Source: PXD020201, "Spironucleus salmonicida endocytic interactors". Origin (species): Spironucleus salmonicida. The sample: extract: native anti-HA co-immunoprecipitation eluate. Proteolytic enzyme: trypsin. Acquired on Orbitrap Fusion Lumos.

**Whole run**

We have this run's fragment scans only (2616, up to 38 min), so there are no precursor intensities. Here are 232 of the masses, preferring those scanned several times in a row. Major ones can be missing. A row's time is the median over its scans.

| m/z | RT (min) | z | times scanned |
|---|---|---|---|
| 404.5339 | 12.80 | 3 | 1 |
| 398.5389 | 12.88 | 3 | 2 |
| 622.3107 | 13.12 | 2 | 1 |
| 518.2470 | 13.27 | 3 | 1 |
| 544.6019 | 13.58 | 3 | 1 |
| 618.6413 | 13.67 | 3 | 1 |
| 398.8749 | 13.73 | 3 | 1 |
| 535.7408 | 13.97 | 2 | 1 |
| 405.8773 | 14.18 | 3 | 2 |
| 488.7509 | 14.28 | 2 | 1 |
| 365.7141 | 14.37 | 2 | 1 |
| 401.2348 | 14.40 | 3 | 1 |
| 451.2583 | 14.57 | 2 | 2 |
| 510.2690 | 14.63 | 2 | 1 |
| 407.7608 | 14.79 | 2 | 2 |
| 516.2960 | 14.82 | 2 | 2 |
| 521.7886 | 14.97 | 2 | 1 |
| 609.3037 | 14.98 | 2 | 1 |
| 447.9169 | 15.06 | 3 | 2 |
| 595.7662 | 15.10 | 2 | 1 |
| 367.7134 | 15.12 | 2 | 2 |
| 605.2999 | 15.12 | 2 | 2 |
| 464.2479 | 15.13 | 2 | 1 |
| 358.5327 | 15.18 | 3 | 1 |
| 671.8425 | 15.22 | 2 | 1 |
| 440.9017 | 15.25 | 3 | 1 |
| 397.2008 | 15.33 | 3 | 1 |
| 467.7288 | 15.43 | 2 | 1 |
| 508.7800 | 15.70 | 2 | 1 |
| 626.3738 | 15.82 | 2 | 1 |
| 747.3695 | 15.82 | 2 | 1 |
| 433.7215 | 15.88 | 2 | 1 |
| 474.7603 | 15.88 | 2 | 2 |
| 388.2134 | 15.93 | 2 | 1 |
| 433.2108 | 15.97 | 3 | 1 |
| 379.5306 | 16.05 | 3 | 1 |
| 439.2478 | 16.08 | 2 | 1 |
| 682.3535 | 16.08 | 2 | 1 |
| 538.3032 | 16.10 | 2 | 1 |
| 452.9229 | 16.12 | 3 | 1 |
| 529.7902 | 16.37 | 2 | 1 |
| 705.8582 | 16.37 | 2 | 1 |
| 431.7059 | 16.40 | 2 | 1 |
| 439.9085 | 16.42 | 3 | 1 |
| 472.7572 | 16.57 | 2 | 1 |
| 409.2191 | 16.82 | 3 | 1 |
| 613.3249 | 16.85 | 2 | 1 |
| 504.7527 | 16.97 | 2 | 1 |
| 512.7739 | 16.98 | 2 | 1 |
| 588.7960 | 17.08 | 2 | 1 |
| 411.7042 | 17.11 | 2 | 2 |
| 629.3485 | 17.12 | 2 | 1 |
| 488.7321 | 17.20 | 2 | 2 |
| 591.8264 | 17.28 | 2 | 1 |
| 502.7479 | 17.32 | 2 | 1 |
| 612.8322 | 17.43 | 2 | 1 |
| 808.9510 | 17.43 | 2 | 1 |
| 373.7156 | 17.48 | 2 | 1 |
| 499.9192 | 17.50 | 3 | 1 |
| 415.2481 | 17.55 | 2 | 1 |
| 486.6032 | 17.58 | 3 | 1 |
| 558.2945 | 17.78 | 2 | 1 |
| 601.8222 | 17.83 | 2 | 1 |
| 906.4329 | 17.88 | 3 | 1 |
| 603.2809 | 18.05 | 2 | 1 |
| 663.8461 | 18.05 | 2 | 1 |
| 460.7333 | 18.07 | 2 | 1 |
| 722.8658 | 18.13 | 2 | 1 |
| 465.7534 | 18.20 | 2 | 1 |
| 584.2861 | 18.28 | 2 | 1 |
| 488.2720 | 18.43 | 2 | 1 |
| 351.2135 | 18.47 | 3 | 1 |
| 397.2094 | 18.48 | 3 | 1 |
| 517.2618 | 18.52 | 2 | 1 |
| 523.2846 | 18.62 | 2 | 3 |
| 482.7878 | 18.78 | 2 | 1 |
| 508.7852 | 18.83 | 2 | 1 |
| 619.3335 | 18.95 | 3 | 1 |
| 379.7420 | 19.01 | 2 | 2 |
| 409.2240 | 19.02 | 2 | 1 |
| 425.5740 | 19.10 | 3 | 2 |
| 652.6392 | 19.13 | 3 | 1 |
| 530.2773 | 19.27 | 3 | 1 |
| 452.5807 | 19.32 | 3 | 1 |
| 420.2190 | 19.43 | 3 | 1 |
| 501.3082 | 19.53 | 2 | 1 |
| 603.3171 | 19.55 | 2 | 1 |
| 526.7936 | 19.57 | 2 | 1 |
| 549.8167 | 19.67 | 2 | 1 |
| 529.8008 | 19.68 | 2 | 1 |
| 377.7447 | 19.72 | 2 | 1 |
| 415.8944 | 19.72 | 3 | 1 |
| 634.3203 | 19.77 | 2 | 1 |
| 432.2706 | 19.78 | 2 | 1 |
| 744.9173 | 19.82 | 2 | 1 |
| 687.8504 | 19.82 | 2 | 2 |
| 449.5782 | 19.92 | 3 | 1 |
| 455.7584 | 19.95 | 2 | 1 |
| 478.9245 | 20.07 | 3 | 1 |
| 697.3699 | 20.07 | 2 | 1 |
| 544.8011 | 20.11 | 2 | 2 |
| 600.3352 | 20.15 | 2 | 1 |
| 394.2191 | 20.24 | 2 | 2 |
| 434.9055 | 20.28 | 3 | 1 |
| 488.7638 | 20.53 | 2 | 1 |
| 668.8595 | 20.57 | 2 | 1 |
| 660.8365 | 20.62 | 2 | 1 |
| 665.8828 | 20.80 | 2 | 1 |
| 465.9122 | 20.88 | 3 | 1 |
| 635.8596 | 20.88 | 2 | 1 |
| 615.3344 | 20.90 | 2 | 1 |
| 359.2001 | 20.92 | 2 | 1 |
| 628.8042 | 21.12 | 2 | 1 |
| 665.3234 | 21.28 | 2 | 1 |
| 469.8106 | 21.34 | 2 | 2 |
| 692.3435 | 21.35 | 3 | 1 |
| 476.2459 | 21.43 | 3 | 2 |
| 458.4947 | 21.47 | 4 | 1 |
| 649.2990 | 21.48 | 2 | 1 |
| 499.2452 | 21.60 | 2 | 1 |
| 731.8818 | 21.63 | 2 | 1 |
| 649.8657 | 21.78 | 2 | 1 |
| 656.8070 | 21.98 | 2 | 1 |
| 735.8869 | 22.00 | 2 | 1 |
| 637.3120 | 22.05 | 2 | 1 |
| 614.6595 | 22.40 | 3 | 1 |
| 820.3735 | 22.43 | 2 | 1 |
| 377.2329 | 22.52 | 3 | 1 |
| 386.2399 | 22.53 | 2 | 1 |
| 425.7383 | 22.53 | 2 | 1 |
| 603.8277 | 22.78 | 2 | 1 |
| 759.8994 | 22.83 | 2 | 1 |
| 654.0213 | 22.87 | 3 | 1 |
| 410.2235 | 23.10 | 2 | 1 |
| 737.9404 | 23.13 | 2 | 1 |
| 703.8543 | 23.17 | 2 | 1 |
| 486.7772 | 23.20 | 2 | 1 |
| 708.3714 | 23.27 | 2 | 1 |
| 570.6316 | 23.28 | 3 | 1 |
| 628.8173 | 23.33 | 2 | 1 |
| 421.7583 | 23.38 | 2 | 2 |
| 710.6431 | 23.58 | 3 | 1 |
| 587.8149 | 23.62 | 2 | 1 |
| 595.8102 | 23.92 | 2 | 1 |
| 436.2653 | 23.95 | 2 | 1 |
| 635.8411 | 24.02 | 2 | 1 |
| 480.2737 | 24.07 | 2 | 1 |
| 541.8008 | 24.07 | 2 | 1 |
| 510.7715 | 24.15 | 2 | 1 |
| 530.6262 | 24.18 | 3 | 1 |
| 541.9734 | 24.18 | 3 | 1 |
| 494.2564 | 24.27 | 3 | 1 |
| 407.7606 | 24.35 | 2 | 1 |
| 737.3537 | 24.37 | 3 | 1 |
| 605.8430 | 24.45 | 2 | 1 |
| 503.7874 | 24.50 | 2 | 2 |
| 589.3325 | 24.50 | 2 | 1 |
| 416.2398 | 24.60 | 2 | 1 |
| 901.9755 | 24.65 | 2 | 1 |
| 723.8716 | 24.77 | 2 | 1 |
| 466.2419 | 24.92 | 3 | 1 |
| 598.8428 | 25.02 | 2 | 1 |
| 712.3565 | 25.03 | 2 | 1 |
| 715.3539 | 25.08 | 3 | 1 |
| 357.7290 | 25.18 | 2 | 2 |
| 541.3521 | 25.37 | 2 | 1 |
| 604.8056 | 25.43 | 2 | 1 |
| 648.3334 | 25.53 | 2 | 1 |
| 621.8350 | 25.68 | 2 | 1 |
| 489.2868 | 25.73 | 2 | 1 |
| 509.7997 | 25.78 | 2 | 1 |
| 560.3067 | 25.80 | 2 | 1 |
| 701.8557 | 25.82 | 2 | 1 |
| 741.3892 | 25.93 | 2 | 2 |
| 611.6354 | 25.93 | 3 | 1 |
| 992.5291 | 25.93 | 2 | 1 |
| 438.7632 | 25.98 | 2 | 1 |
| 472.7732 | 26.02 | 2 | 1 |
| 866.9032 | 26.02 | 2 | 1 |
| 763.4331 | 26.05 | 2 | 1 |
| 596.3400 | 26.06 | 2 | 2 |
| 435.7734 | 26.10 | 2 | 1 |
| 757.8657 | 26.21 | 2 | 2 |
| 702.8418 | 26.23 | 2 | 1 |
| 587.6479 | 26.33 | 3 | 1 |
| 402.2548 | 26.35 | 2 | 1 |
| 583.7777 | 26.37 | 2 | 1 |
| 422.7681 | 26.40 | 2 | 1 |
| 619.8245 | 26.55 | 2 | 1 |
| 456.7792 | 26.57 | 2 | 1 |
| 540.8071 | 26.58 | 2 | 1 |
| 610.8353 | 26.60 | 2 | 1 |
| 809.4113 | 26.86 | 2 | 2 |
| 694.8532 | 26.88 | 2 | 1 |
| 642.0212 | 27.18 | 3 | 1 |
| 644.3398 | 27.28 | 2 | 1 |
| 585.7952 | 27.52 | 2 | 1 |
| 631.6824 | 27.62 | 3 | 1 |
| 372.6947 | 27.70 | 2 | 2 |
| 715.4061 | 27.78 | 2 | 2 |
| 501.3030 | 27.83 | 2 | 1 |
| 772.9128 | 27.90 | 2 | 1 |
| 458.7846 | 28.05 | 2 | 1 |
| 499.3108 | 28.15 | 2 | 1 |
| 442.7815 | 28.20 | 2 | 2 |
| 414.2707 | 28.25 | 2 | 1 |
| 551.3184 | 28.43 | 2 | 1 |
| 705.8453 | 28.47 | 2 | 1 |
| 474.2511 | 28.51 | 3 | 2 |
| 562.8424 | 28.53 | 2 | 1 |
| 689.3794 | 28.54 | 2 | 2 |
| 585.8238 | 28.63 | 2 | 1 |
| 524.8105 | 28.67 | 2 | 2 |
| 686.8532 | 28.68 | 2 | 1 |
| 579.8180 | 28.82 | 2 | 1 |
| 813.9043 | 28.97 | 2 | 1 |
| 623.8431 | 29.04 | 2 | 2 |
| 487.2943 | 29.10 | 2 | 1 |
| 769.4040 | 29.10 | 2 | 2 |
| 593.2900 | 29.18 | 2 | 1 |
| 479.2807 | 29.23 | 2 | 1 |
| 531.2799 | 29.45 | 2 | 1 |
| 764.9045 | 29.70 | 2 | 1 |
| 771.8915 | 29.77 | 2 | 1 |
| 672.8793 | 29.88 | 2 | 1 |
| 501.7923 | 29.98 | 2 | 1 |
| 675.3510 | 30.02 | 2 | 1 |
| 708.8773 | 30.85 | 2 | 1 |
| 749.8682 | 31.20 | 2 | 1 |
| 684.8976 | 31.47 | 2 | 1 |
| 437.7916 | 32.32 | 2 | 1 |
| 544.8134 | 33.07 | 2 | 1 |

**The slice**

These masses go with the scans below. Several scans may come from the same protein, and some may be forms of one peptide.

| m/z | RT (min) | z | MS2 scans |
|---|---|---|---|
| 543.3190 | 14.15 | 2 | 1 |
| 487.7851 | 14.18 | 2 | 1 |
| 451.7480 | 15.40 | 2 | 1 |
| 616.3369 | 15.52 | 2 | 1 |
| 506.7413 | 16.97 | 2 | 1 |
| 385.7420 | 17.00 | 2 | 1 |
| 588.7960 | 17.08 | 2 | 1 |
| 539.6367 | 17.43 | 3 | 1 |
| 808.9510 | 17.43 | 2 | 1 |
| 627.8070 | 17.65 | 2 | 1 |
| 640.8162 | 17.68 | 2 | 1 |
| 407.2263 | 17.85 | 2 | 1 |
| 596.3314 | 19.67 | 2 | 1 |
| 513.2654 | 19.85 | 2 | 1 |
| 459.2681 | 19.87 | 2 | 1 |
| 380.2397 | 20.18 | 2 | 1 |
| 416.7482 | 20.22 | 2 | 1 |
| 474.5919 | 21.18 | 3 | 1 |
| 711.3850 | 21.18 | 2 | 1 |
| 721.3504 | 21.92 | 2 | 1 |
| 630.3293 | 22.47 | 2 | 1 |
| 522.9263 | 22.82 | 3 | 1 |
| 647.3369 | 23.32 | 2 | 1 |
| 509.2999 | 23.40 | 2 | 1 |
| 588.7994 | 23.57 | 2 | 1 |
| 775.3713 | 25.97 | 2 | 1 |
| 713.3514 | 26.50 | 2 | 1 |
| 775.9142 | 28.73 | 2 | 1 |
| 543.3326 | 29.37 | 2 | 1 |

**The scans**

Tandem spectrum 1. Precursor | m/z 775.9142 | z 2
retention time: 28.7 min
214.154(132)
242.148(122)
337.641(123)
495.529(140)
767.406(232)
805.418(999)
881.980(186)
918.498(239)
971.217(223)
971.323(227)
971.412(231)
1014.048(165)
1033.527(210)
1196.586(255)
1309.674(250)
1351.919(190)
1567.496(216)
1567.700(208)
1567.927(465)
Peak labels:
805.418,y7
918.498,y8
1033.527,y9
1196.586,y10
1309.674,y11
242.148,b2
214.154,a2
767.406,precursor-NH3^2
Putative peptide: QLIYDIPTNQFAK
Match confidence: 0.90
Protein: CCT-beta (SS50377_19164, V6LCP1)

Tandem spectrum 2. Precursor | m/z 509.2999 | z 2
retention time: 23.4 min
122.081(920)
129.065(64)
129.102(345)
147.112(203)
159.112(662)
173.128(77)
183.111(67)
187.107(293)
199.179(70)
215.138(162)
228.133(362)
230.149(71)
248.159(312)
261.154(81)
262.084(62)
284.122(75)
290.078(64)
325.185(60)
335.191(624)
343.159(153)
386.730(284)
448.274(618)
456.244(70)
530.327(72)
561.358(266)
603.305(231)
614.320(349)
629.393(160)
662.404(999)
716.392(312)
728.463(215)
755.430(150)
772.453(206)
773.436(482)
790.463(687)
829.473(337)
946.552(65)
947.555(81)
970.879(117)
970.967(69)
Peak labels:
147.112,y1
248.159,y2
335.191,y3
448.274,y4
561.358,y5
662.404,y6
790.463,y7
946.552,y9
129.065,b2
228.133,b3
129.102,y1-H2O
230.149,y2-H2O
772.453,y7-H2O
773.436,y7-NH3
386.730,y7-H2O^2
215.138,int TI
Putative peptide: AGVQTILSTK
Match confidence: 0.99
Protein: DNA replication licensing factor MCM5 (SS50377_27853, A0A9P8LKV8)

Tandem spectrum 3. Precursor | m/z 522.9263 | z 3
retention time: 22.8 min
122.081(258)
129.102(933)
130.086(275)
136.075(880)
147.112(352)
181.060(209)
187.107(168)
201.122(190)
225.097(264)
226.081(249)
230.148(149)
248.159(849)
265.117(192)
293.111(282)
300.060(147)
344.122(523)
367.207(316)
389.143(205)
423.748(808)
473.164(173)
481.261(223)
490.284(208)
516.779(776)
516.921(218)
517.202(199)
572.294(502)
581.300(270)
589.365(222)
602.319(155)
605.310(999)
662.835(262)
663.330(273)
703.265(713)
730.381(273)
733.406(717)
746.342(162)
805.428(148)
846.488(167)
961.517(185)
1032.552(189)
Peak labels:
147.112,y1
248.159,y2
490.284,y4
605.310,y5
733.406,y6
367.207,y6^2
846.488,y7
423.748,y7^2
961.517,y8
481.261,y8^2
1032.552,y9
516.779,y9^2
581.300,y10^2
662.835,y11^2
129.102,y1-H2O
130.086,y1-NH3
230.148,y2-H2O
572.294,y10-H2O^2
225.097,b2-H2O
226.081,b2-NH3
389.143,b3-NH3
517.202,b4-H2O
703.265,b6-H2O
516.921,precursor-H2O^3
265.117,int YE-CO
293.111,int YE
136.075,Y immonium
663.330,y11^2 13C
Putative peptide: QNYEADIKDLETK
Match confidence: 0.99
Protein: Kinesin-like protein (SS50377_10194, V6M085)

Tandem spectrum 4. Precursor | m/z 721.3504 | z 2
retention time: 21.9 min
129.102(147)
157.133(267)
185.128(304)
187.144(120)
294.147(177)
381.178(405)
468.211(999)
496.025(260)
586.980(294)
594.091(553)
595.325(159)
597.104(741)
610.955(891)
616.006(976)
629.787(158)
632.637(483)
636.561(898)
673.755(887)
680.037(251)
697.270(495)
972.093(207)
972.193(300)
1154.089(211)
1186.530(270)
Peak labels:
294.147,y2
381.178,y3
468.211,y4
1186.530,y10
185.128,b2
157.133,a2
Putative peptide: ALATDM[Oxidation]ELISSKM[Oxidation]
Match confidence: 0.90
Protein: Uncharacterized protein (SS50377_10941, V6LWA1)

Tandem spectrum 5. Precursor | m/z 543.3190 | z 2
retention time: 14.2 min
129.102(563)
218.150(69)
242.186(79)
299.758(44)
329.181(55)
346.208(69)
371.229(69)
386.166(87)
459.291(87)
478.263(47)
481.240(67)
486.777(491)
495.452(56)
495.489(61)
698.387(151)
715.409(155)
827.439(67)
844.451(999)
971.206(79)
Peak labels:
218.150,y2
346.208,y3
459.291,y4
715.409,y6
844.451,y7
486.777,y8^2
242.186,b2
371.229,b3
129.102,y1-H2O
329.181,y3-NH3
698.387,y6-NH3
478.263,y8-NH3^2
386.166,int EQQ
Putative peptide: LKEQQLQAK
Match confidence: 0.99
Protein: Uncharacterized protein (SS50377_10941, V6LWA1)

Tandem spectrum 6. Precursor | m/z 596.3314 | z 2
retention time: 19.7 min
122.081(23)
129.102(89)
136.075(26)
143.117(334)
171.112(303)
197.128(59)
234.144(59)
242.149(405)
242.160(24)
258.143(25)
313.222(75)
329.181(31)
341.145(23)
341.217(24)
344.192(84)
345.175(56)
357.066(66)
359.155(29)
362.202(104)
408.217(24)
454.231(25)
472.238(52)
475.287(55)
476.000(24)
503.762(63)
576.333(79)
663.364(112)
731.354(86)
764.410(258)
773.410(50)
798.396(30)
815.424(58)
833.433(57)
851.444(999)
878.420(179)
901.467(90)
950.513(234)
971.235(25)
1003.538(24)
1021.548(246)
Peak labels:
234.144,y2
362.202,y3
475.287,y4
576.333,y5
663.364,y6
764.410,y7
851.444,y8
950.513,y9
1021.548,y10
171.112,b2
242.149,b3
341.217,b4
129.102,y1-H2O
344.192,y3-H2O
345.175,y3-NH3
833.433,y8-H2O
1003.538,y10-H2O
143.117,a2
313.222,a4
258.143,int AVS
329.181,int IQS
Putative peptide: GIAVSTSTIQSK
Match confidence: 0.99
Protein: DNA replication licensing factor MCM5 (SS50377_27853, A0A9P8LKV8)

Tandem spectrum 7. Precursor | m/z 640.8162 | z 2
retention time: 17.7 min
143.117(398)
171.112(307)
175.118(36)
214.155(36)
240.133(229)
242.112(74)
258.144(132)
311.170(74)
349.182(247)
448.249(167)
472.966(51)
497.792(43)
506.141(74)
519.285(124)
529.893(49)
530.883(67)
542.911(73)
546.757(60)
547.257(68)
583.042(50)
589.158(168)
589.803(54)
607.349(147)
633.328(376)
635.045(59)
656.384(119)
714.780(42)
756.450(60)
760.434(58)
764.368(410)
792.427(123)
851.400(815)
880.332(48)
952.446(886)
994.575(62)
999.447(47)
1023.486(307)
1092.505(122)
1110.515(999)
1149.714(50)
Peak labels:
175.118,y1
349.182,y3
448.249,y4
519.285,y5
633.328,y6
764.368,y7
851.400,y8
952.446,y9
1023.486,y10
1110.515,y11
171.112,b2
258.144,b3
1092.505,y11-H2O
546.757,y11-H2O^2
240.133,b3-H2O
311.170,b4-H2O
143.117,a2
547.257,y11-H2O^2 13C
Putative peptide: AVSATSMNAVSSR
Match confidence: 0.99
Protein: Kinesin-like protein (SS50377_10194, V6M085)

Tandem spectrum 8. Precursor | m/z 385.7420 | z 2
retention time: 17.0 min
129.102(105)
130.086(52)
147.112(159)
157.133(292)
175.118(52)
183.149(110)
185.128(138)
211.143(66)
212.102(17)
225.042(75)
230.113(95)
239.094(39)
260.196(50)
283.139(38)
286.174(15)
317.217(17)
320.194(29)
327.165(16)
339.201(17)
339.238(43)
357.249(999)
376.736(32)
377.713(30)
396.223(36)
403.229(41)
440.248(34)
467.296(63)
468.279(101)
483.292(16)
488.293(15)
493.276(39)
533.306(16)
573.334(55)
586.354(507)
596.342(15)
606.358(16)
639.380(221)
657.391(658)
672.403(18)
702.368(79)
Peak labels:
147.112,y1
260.196,y2
357.249,y3
586.354,y5
657.391,y6
185.128,b2
286.174,b3
129.102,y1-H2O
130.086,y1-NH3
339.238,y3-H2O
467.296,y4-H2O
468.279,y4-NH3
639.380,y6-H2O
320.194,y6-H2O^2
396.223,b4-H2O
493.276,b5-H2O
606.358,b6-H2O
157.133,a2
376.736,precursor-H2O^2
183.149,int PL-CO
211.143,int PL
212.102,int TQ-H2O
230.113,int TQ
327.165,int TQP
339.201,int QPL
440.248,int TQPL
Putative peptide: LATQPLK
Match confidence: 0.95
Protein: Uncharacterized protein (SS50377_10269, V6M7D1)

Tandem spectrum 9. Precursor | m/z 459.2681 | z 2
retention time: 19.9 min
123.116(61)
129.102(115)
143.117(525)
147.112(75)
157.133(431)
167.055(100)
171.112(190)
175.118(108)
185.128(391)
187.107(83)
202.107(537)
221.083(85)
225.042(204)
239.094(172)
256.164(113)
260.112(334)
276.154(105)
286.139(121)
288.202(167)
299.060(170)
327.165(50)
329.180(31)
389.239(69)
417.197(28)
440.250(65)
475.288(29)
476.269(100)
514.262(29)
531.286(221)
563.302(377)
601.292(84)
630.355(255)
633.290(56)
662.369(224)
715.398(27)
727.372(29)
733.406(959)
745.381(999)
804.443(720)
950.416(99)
Peak labels:
147.112,y1
276.154,y2
389.239,y3
476.269,y4
563.302,y5
662.369,y6
733.406,y7
804.443,y8
185.128,b2
256.164,b3
129.102,y1-H2O
715.398,y7-H2O
157.133,a2
143.117,int AV-CO
171.112,int AV
187.107,int VS
329.180,int AAVS
417.197,int SSLE
Putative peptide: IAAVSSLEK
Match confidence: 0.99
Protein: DNA replication licensing factor MCM5 (SS50377_27853, A0A9P8LKV8)

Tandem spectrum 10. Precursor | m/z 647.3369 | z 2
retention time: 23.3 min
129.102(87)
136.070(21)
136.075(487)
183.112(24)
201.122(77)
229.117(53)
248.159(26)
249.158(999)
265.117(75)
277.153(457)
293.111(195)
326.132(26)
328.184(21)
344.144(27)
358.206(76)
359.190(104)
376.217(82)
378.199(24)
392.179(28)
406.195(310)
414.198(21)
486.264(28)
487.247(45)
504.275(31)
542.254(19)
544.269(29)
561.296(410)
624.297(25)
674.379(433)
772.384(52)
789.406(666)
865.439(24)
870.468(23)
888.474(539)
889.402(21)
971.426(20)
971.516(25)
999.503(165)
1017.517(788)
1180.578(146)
Peak labels:
248.159,y2
376.217,y3
504.275,y4
561.296,y5
674.379,y6
789.406,y7
888.474,y8
1017.517,y9
1180.578,y10
277.153,b2
406.195,b3
129.102,y1-H2O
358.206,y3-H2O
359.190,y3-NH3
486.264,y4-H2O
544.269,y5-NH3
870.468,y8-H2O
999.503,y9-H2O
772.384,b7-H2O
249.158,a2
378.199,a3
201.122,int EV-CO
229.117,int EV
265.117,int YE-CO
293.111,int YE
326.132,int EVD-H2O
328.184,int VDL
344.144,int EVD
392.179,int YEV
414.198,int DLGQ
136.075,Y immonium
Putative peptide: LYEVDLGQQTK
Match confidence: 0.99
Protein: Uncharacterized protein (SS50377_10269, V6M7D1)

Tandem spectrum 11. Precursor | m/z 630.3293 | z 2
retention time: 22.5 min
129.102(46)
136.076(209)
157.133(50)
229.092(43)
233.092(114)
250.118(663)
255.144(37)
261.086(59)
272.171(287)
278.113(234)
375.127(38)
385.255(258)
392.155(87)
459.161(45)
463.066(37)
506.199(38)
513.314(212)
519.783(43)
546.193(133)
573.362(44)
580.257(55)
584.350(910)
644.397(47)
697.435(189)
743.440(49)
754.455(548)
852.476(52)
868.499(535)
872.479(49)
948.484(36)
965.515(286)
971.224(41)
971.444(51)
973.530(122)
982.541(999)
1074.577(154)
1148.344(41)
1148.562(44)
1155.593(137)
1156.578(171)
Peak labels:
272.171,y2
385.255,y3
513.314,y4
584.350,y5
697.435,y6
754.455,y7
868.499,y8
982.541,y9
278.113,b2
392.155,b3
506.199,b4
255.144,y2-NH3
965.515,y9-NH3
261.086,b2-NH3
375.127,b3-NH3
546.193,b5-NH3
250.118,a2
229.092,int NN
136.076,Y immonium
Putative peptide: NYNNGIAQLPR
Match confidence: 0.99
Protein: Uncharacterized protein (SS50377_10941, V6LWA1)

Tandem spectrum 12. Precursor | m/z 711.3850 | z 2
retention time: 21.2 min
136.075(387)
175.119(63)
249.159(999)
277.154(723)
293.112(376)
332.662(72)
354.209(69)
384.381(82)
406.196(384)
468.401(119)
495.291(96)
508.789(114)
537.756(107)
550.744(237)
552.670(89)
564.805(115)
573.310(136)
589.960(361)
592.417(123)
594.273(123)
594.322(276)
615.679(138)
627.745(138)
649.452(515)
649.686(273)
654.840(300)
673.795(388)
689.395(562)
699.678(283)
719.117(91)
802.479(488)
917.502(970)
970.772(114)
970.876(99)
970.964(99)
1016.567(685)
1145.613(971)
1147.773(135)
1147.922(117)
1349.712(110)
Relative to scan 10, this peptide measures about 128.10 Da heavier. The peaks in common include that scan's b2 and b3. Shifted by that mass: scan 10's y5 to 689.395 (y6 here), y6 to 802.479 (y7 here), y7 to 917.502 (y8 here), y8 to 1016.567 (y9 here), y9 to 1145.613 (y10 here).
Peak labels:
689.395,y6
802.479,y7
917.502,y8
1016.567,y9
508.789,y9^2
1145.613,y10
573.310,y10^2
654.840,y11^2
277.154,b2
406.196,b3
249.159,a2
293.112,int YE
136.075,Y immonium
Putative peptide: LYEVDLGQQTKK
Match confidence: 0.99
Protein: Uncharacterized protein (SS50377_10269, V6M7D1)

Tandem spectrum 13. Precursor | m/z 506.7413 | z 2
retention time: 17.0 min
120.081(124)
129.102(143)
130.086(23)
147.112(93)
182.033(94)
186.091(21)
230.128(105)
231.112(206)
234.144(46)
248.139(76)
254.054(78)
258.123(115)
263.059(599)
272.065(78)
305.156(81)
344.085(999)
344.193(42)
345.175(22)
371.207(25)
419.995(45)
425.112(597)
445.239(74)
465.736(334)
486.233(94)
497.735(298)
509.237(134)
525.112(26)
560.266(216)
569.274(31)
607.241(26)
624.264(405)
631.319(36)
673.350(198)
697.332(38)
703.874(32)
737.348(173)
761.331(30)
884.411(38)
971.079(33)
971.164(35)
Peak labels:
147.112,y1
234.144,y2
509.237,y4
624.264,y5
737.348,y6
884.411,y7
129.102,y1-H2O
130.086,y1-NH3
344.193,y3-H2O
345.175,y3-NH3
445.239,y4-CH4SO
560.266,y5-CH4SO
607.241,y5-NH3
673.350,y6-CH4SO
258.123,b2-H2O
371.207,b3-H2O
486.233,b4-H2O
761.331,b6-H2O
248.139,a2
497.735,precursor-H2O^2
120.081,F immonium
Putative peptide: QFIDM[Oxidation]QSK
Match confidence: 0.99
Protein: Kinesin-like protein (SS50377_10194, V6M085)

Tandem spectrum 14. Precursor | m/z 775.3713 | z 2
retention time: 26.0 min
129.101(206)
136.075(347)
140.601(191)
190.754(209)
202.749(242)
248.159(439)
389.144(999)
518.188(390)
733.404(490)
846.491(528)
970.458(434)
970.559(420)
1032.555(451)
Against scan 3, the neutral mass is about 17.03 Da lighter. The peaks in common include that scan's y2, y6, y7 and y9.
Peak labels:
248.159,y2
733.404,y6
846.491,y7
1032.555,y9
389.144,b3
518.188,b4
129.101,y1-H2O
136.075,Y immonium
Putative peptide: [Gln->pyro-Glu]-QNYEADIKDLETK
Match confidence: 0.90
Protein: Kinesin-like protein (SS50377_10194, V6M085)

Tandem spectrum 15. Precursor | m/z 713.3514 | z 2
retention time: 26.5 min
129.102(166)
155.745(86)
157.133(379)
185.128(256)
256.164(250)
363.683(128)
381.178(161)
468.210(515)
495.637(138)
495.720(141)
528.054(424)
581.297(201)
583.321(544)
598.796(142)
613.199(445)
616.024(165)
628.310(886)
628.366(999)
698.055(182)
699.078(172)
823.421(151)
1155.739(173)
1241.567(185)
Against scan 4, this peptide measures about 16.00 Da lighter. Shared peaks include that scan's b2, y3 and y4.
Peak labels:
381.178,y3
468.210,y4
581.297,y5
823.421,y7
1241.567,y11
185.128,b2
256.164,b3
157.133,a2
Putative peptide: ALATDMELISSKM[Oxidation]
Match confidence: 0.99
Protein: Uncharacterized protein (SS50377_10941, V6LWA1)

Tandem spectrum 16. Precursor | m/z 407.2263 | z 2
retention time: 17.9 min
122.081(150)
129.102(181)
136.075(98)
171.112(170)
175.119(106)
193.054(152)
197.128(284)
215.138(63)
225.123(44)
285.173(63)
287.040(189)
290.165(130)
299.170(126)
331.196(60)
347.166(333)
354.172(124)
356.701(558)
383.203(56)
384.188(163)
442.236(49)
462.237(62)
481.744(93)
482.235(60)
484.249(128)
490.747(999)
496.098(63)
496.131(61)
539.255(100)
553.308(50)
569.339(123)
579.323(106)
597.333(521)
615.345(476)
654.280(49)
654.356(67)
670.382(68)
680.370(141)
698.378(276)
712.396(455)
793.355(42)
Peak labels:
615.345,y5
712.396,y6
356.701,y6^2
484.249,b4
597.333,b5
299.170,b5^2
698.378,b6
579.323,b5-H2O
290.165,b5-H2O^2
680.370,b6-H2O
171.112,a2
569.339,a5
670.382,a6
197.128,int LT-H2O
215.138,int LT
383.203,int PER
Putative peptide: TPERLTP
Match confidence: 0.90
Protein: aspartate--tRNA ligase (SS50377_10899, V6M612)

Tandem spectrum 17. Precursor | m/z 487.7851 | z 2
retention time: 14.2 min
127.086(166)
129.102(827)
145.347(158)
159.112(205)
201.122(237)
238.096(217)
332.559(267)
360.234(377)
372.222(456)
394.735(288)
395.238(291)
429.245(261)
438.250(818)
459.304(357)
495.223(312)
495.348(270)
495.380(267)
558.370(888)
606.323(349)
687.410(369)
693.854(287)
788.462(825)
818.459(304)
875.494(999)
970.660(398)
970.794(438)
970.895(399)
Peak labels:
360.234,y3
459.304,y4
558.370,y5
687.410,y6
788.462,y7
394.735,y7^2
875.494,y8
438.250,y8^2
372.222,b7^2
429.245,y8-H2O^2
159.112,a2
395.238,y7^2 13C
Putative peptide: VSTEVVKGR
Match confidence: 0.99
Protein: Ribosomal protein S3a (SS50377_11119, V6M581)

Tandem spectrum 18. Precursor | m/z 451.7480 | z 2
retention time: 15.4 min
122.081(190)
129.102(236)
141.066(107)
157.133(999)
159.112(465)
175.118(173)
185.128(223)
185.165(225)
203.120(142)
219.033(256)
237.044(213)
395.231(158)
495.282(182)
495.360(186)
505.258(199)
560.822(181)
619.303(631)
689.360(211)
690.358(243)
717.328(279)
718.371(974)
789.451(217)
Peak labels:
505.258,y5
619.303,y6
718.371,y7
185.128,b2
129.102,y1-H2O
157.133,a2
Putative peptide: AIVNAEASK
Match confidence: 0.55
Protein: Meiosis-specific nuclear structural protein 1 (SS50377_28235, A0A9P8RV44), if the peptide is right

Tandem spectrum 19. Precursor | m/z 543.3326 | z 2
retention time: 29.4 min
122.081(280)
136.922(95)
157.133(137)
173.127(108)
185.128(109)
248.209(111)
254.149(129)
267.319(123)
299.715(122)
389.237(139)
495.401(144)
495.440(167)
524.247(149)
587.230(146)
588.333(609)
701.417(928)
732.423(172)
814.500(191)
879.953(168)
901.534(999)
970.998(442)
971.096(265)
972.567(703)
Peak labels:
389.237,y3
588.333,y5
701.417,y6
814.500,y7
901.534,y8
972.567,y9
185.128,b2
254.149,b3-H2O
157.133,a2
Putative peptide: IASLIAQLEK
Match confidence: 0.99
Protein: Kinesin-like protein (SS50377_10194, V6M085)

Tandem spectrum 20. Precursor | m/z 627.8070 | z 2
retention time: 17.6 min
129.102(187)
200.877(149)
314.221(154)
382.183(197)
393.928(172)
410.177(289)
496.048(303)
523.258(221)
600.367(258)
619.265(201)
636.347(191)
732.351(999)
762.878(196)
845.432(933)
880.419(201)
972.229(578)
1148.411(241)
Peak labels:
619.265,y5
732.351,y6
845.432,y7
410.177,b5
523.258,b6
636.347,b7
880.419,b9
382.183,a5
Putative peptide: GASGHILDEAER
Match confidence: 0.90
Protein: CCT-beta (SS50377_19164, V6LCP1)

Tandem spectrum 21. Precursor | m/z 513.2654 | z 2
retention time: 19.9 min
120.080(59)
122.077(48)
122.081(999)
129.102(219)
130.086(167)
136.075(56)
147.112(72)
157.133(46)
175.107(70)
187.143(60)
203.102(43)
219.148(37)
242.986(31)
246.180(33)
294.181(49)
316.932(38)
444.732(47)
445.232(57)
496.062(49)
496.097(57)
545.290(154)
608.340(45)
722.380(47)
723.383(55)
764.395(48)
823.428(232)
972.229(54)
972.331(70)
Peak labels:
147.112,y1
294.181,y2
608.340,y5
722.380,y6
823.428,y7
203.102,b2
129.102,y1-H2O
130.086,y1-NH3
175.107,a2
120.080,F immonium
Putative peptide: TTTNNSIFK
Match confidence: 0.95
Protein: aspartate--tRNA ligase (SS50377_10899, V6M612)

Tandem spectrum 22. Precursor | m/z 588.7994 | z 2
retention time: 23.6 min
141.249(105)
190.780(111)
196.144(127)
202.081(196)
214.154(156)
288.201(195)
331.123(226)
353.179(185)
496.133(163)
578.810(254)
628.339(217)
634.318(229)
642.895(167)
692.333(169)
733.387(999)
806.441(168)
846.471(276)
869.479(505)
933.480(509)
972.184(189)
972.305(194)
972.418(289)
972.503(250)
Peak labels:
634.318,y5
733.387,y6
846.471,y7
202.081,b2
331.123,b3
Putative peptide: SNEIVINMEK
Match confidence: 0.90
Protein: Uncharacterized protein (SS50377_10269, V6M7D1)

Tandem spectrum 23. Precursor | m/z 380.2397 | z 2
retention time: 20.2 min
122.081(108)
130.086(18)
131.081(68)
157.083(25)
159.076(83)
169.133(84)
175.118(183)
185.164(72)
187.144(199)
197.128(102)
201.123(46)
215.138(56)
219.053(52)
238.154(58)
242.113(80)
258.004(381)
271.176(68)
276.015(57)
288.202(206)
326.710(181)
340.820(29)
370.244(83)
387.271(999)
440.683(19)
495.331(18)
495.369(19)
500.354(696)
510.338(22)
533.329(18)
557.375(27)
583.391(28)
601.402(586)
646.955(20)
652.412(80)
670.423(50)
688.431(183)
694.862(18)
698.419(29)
Peak labels:
175.118,y1
288.202,y2
387.271,y3
500.354,y4
601.402,y5
688.431,y6
159.076,b2
271.176,y2-NH3
370.244,y3-NH3
583.391,y5-H2O
670.423,y6-H2O
242.113,b3-H2O
131.081,a2
187.144,int TI-CO
197.128,int TI-H2O
215.138,int TI
Putative peptide: ASTIVLR
Match confidence: 0.99
Protein: CCT-beta (SS50377_19164, V6LCP1)

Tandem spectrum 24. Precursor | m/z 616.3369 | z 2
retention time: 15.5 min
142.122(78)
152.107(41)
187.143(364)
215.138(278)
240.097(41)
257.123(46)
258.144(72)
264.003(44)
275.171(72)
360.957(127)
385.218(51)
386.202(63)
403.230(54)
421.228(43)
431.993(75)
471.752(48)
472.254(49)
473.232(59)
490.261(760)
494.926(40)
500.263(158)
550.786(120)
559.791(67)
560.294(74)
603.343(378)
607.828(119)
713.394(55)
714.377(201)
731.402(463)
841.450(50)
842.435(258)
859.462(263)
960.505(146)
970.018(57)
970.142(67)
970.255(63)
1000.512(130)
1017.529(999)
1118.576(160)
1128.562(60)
Peak labels:
275.171,y2
403.230,y3
490.261,y4
603.343,y5
731.402,y6
859.462,y7
960.505,y8
1017.529,y9
1118.576,y10
559.791,y10^2
215.138,b2
258.144,y2-NH3
385.218,y3-H2O
386.202,y3-NH3
472.254,y4-H2O
473.232,y4-NH3
713.394,y6-H2O
714.377,y6-NH3
841.450,y7-H2O
842.435,y7-NH3
421.228,y7-H2O^2
471.752,y8-H2O^2
1000.512,y9-NH3
500.263,y9-H2O^2
550.786,y10-H2O^2
187.143,a2
257.123,int QQ
560.294,y10^2 13C
Putative peptide: LTGTQQLSQQK
Match confidence: 0.99
Protein: Uncharacterized protein (SS50377_10269, V6M7D1)

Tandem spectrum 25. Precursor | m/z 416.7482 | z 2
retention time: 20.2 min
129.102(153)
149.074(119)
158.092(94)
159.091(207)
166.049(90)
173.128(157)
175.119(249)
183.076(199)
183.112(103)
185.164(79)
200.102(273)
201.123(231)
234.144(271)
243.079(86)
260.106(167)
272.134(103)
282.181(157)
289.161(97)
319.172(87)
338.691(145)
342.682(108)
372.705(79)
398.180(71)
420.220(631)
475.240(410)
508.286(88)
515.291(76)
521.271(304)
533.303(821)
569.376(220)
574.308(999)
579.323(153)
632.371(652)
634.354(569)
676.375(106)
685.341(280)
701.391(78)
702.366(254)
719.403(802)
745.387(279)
Peak labels:
175.119,y1
319.172,y3
420.220,y4
533.303,y5
632.371,y6
719.403,y7
201.123,b2
158.092,y1-NH3
515.291,y5-H2O
701.391,y7-H2O
183.112,b2-H2O
282.181,b3-H2O
173.128,a2
Putative peptide: ISVLTSGR
Match confidence: 0.99
Protein: DNA replication licensing factor MCM5 (SS50377_27853, A0A9P8LKV8)

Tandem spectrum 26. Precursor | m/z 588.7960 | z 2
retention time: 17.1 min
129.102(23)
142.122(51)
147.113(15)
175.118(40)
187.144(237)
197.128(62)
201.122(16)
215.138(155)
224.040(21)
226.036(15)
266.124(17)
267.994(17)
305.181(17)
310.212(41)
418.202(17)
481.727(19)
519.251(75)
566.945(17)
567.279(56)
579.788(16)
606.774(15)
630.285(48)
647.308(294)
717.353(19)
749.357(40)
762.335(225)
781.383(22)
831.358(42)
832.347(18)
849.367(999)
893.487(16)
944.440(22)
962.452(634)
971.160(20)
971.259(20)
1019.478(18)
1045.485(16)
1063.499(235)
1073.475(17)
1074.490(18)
Peak labels:
175.118,y1
418.202,y3
519.251,y4
647.308,y5
762.335,y6
849.367,y7
962.452,y8
481.727,y8^2
1063.499,y9
215.138,b2
630.285,y5-NH3
831.358,y7-H2O
832.347,y7-NH3
944.440,y8-H2O
1045.485,y9-H2O
197.128,b2-H2O
310.212,b3-H2O
187.144,a2
579.788,precursor-H2O^2
201.122,int IS
Putative peptide: ITISDQTNER
Match confidence: 0.99
Protein: Kinesin-like protein (SS50377_10194, V6M085)

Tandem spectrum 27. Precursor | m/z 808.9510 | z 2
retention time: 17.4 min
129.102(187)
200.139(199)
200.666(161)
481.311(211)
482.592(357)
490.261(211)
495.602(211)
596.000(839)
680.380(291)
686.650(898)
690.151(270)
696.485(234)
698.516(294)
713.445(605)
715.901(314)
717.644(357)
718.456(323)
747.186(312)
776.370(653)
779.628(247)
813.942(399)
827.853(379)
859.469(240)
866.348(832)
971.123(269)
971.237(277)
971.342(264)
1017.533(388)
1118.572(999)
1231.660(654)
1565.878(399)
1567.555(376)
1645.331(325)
Compared with scan 24, the neutral mass is about 385.23 Da heavier. Shared peaks include that scan's y4, y7, y9 and y10.
Peak labels:
490.261,y4
859.469,y7
1017.533,y9
1118.572,y10
1231.660,y11
680.380,y12^2
715.901,y13^2
129.102,y1-H2O
481.311,b5-H2O
Putative peptide: SVAKLTGTQQLSQQK
Match confidence: 0.99
Protein: Uncharacterized protein (SS50377_10269, V6M7D1)

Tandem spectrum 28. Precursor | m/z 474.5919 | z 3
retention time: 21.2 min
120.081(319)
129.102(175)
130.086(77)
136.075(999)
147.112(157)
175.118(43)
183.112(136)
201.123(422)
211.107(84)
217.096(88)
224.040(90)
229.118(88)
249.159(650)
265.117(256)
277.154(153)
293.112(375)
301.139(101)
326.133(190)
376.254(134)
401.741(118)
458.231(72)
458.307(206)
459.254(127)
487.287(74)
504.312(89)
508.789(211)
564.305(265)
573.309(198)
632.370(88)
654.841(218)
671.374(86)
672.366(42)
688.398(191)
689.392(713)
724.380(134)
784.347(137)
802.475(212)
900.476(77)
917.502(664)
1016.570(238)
The same neutral mass as scan 12, in a different charge state and at about the same time. The peaks in common include that scan's b2, y6, y7, y8, y9, y9^2, y10^2 and y11^2.
Peak labels:
147.112,y1
376.254,y3
504.312,y4
632.370,y5
689.392,y6
802.475,y7
401.741,y7^2
917.502,y8
459.254,y8^2
1016.570,y9
508.789,y9^2
573.309,y10^2
654.841,y11^2
277.154,b2
129.102,y1-H2O
130.086,y1-NH3
487.287,y4-NH3
672.366,y6-NH3
900.476,y8-NH3
564.305,y10-H2O^2
249.159,a2
201.123,int EV-CO
211.107,int EV-H2O
229.118,int EV
265.117,int YE-CO
293.112,int YE
136.075,Y immonium
Putative peptide: LYEVDLGQQTKK
Match confidence: 0.99
Protein: Uncharacterized protein (SS50377_10269, V6M7D1)

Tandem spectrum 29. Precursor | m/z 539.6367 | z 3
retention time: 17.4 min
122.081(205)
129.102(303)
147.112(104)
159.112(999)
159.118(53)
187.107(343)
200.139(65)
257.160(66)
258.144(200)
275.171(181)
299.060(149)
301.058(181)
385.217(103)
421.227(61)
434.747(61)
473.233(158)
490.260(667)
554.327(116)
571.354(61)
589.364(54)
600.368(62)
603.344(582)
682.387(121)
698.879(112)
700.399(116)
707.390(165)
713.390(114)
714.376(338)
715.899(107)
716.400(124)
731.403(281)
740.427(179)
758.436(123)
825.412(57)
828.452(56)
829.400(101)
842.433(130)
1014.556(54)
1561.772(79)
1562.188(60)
Compared with scan 24, this peptide measures about 385.23 Da heavier. Recurring here: scan 24's y2, y4, y5 and y6. Moved by the same mass: scan 24's b2 to 600.368 (b6 here).
Peak labels:
147.112,y1
275.171,y2
490.260,y4
603.344,y5
731.403,y6
715.899,y13^2
187.107,b2
258.144,b3
600.368,b6
758.436,b8
1014.556,b10
129.102,y1-H2O
257.160,y2-H2O
385.217,y3-H2O
473.233,y4-NH3
713.390,y6-H2O
714.376,y6-NH3
842.433,y7-NH3
421.227,y7-H2O^2
707.390,y13-NH3^2
740.427,b8-H2O
434.747,b9-H2O^2
159.112,a2
200.139,int AK
716.400,y13^2 13C
Putative peptide: SVAKLTGTQQLSQQK
Match confidence: 0.99
Protein: Uncharacterized protein (SS50377_10269, V6M7D1)

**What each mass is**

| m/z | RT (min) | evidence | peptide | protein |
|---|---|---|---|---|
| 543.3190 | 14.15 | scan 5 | LKEQQLQAK | Uncharacterized protein (V6LWA1) |
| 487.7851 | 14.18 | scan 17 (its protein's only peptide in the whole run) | VSTEVVKGR | Ribosomal protein S3a (V6M581) (rests on one peptide) |
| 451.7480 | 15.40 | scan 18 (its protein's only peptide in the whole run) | AIVNAEASK (uncertain) | Meiosis-specific nuclear structural protein 1 (A0A9P8RV44), if the peptide is right (rests on one peptide) |
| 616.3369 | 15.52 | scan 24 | LTGTQQLSQQK | Uncharacterized protein (V6M7D1) |
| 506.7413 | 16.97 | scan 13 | QFIDM[Oxidation]QSK | Kinesin-like protein (V6M085) |
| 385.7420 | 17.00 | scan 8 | LATQPLK | Uncharacterized protein (V6M7D1) |
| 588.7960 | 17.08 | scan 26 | ITISDQTNER | Kinesin-like protein (V6M085) |
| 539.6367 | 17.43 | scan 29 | SVAKLTGTQQLSQQK | Uncharacterized protein (V6M7D1) |
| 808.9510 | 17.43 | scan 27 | SVAKLTGTQQLSQQK | Uncharacterized protein (V6M7D1) |
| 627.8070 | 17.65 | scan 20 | GASGHILDEAER | CCT-beta (V6LCP1) |
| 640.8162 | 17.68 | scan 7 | AVSATSMNAVSSR | Kinesin-like protein (V6M085) |
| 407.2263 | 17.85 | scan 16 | TPERLTP | aspartate--tRNA ligase (V6M612) |
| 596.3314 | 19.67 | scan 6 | GIAVSTSTIQSK | DNA replication licensing factor MCM5 (A0A9P8LKV8) |
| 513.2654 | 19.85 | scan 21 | TTTNNSIFK | aspartate--tRNA ligase (V6M612) |
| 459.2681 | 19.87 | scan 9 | IAAVSSLEK | DNA replication licensing factor MCM5 (A0A9P8LKV8) |
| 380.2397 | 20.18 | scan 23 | ASTIVLR | CCT-beta (V6LCP1) |
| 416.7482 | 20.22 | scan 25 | ISVLTSGR | DNA replication licensing factor MCM5 (A0A9P8LKV8) |
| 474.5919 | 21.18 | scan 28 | LYEVDLGQQTKK | Uncharacterized protein (V6M7D1) |
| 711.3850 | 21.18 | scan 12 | LYEVDLGQQTKK | Uncharacterized protein (V6M7D1) |
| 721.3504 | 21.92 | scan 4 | ALATDM[Oxidation]ELISSKM[Oxidation] | Uncharacterized protein (V6LWA1) |
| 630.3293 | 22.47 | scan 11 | NYNNGIAQLPR | Uncharacterized protein (V6LWA1) |
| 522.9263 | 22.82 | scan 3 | QNYEADIKDLETK | Kinesin-like protein (V6M085) |
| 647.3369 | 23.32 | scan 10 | LYEVDLGQQTK | Uncharacterized protein (V6M7D1) |
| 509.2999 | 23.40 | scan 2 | AGVQTILSTK | DNA replication licensing factor MCM5 (A0A9P8LKV8) |
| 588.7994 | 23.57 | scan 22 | SNEIVINMEK | Uncharacterized protein (V6M7D1) |
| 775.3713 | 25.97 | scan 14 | [Gln->pyro-Glu]-QNYEADIKDLETK | Kinesin-like protein (V6M085) |
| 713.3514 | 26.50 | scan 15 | ALATDMELISSKM[Oxidation] | Uncharacterized protein (V6LWA1) |
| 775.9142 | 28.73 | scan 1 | QLIYDIPTNQFAK | CCT-beta (V6LCP1) |
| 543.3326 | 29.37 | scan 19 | IASLIAQLEK | Kinesin-like protein (V6M085) |

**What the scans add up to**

- Scans 1, 20 and 23: 3 peptides of CCT-beta (SS50377_19164, V6LCP1). These scans cover residues 286-298 and 363-381 of its 523 residues.
- Scans 2, 6, 9 and 25: 4 peptides of DNA replication licensing factor MCM5 (SS50377_27853, A0A9P8LKV8). These scans cover residues 126-137, 192-200, 332-339 and 404-413 of its 644 residues.
- Scans 3, 7, 13, 14, 19 and 26: 5 peptides of Kinesin-like protein (SS50377_10194, V6M085). These scans cover residues 206-218, 376-383, 440-449, 459-471 and 691-700 of its 790 residues.
- Scans 4, 5, 11 and 15: 3 peptides of Uncharacterized protein (SS50377_10941, V6LWA1). These scans cover residues 424-443 and 560-572 of its 572 residues.
- Scans 8, 10, 12, 22, 24, 27, 28 and 29: 6 peptides of Uncharacterized protein (SS50377_10269, V6M7D1). These scans cover residues 10-21, 162-168, 237-246 and 516-530 of its 841 residues.
- Scans 16 and 21: 2 peptides of aspartate--tRNA ligase (SS50377_10899, V6M612). These scans cover residues 203-211 and 512-518 of its 518 residues.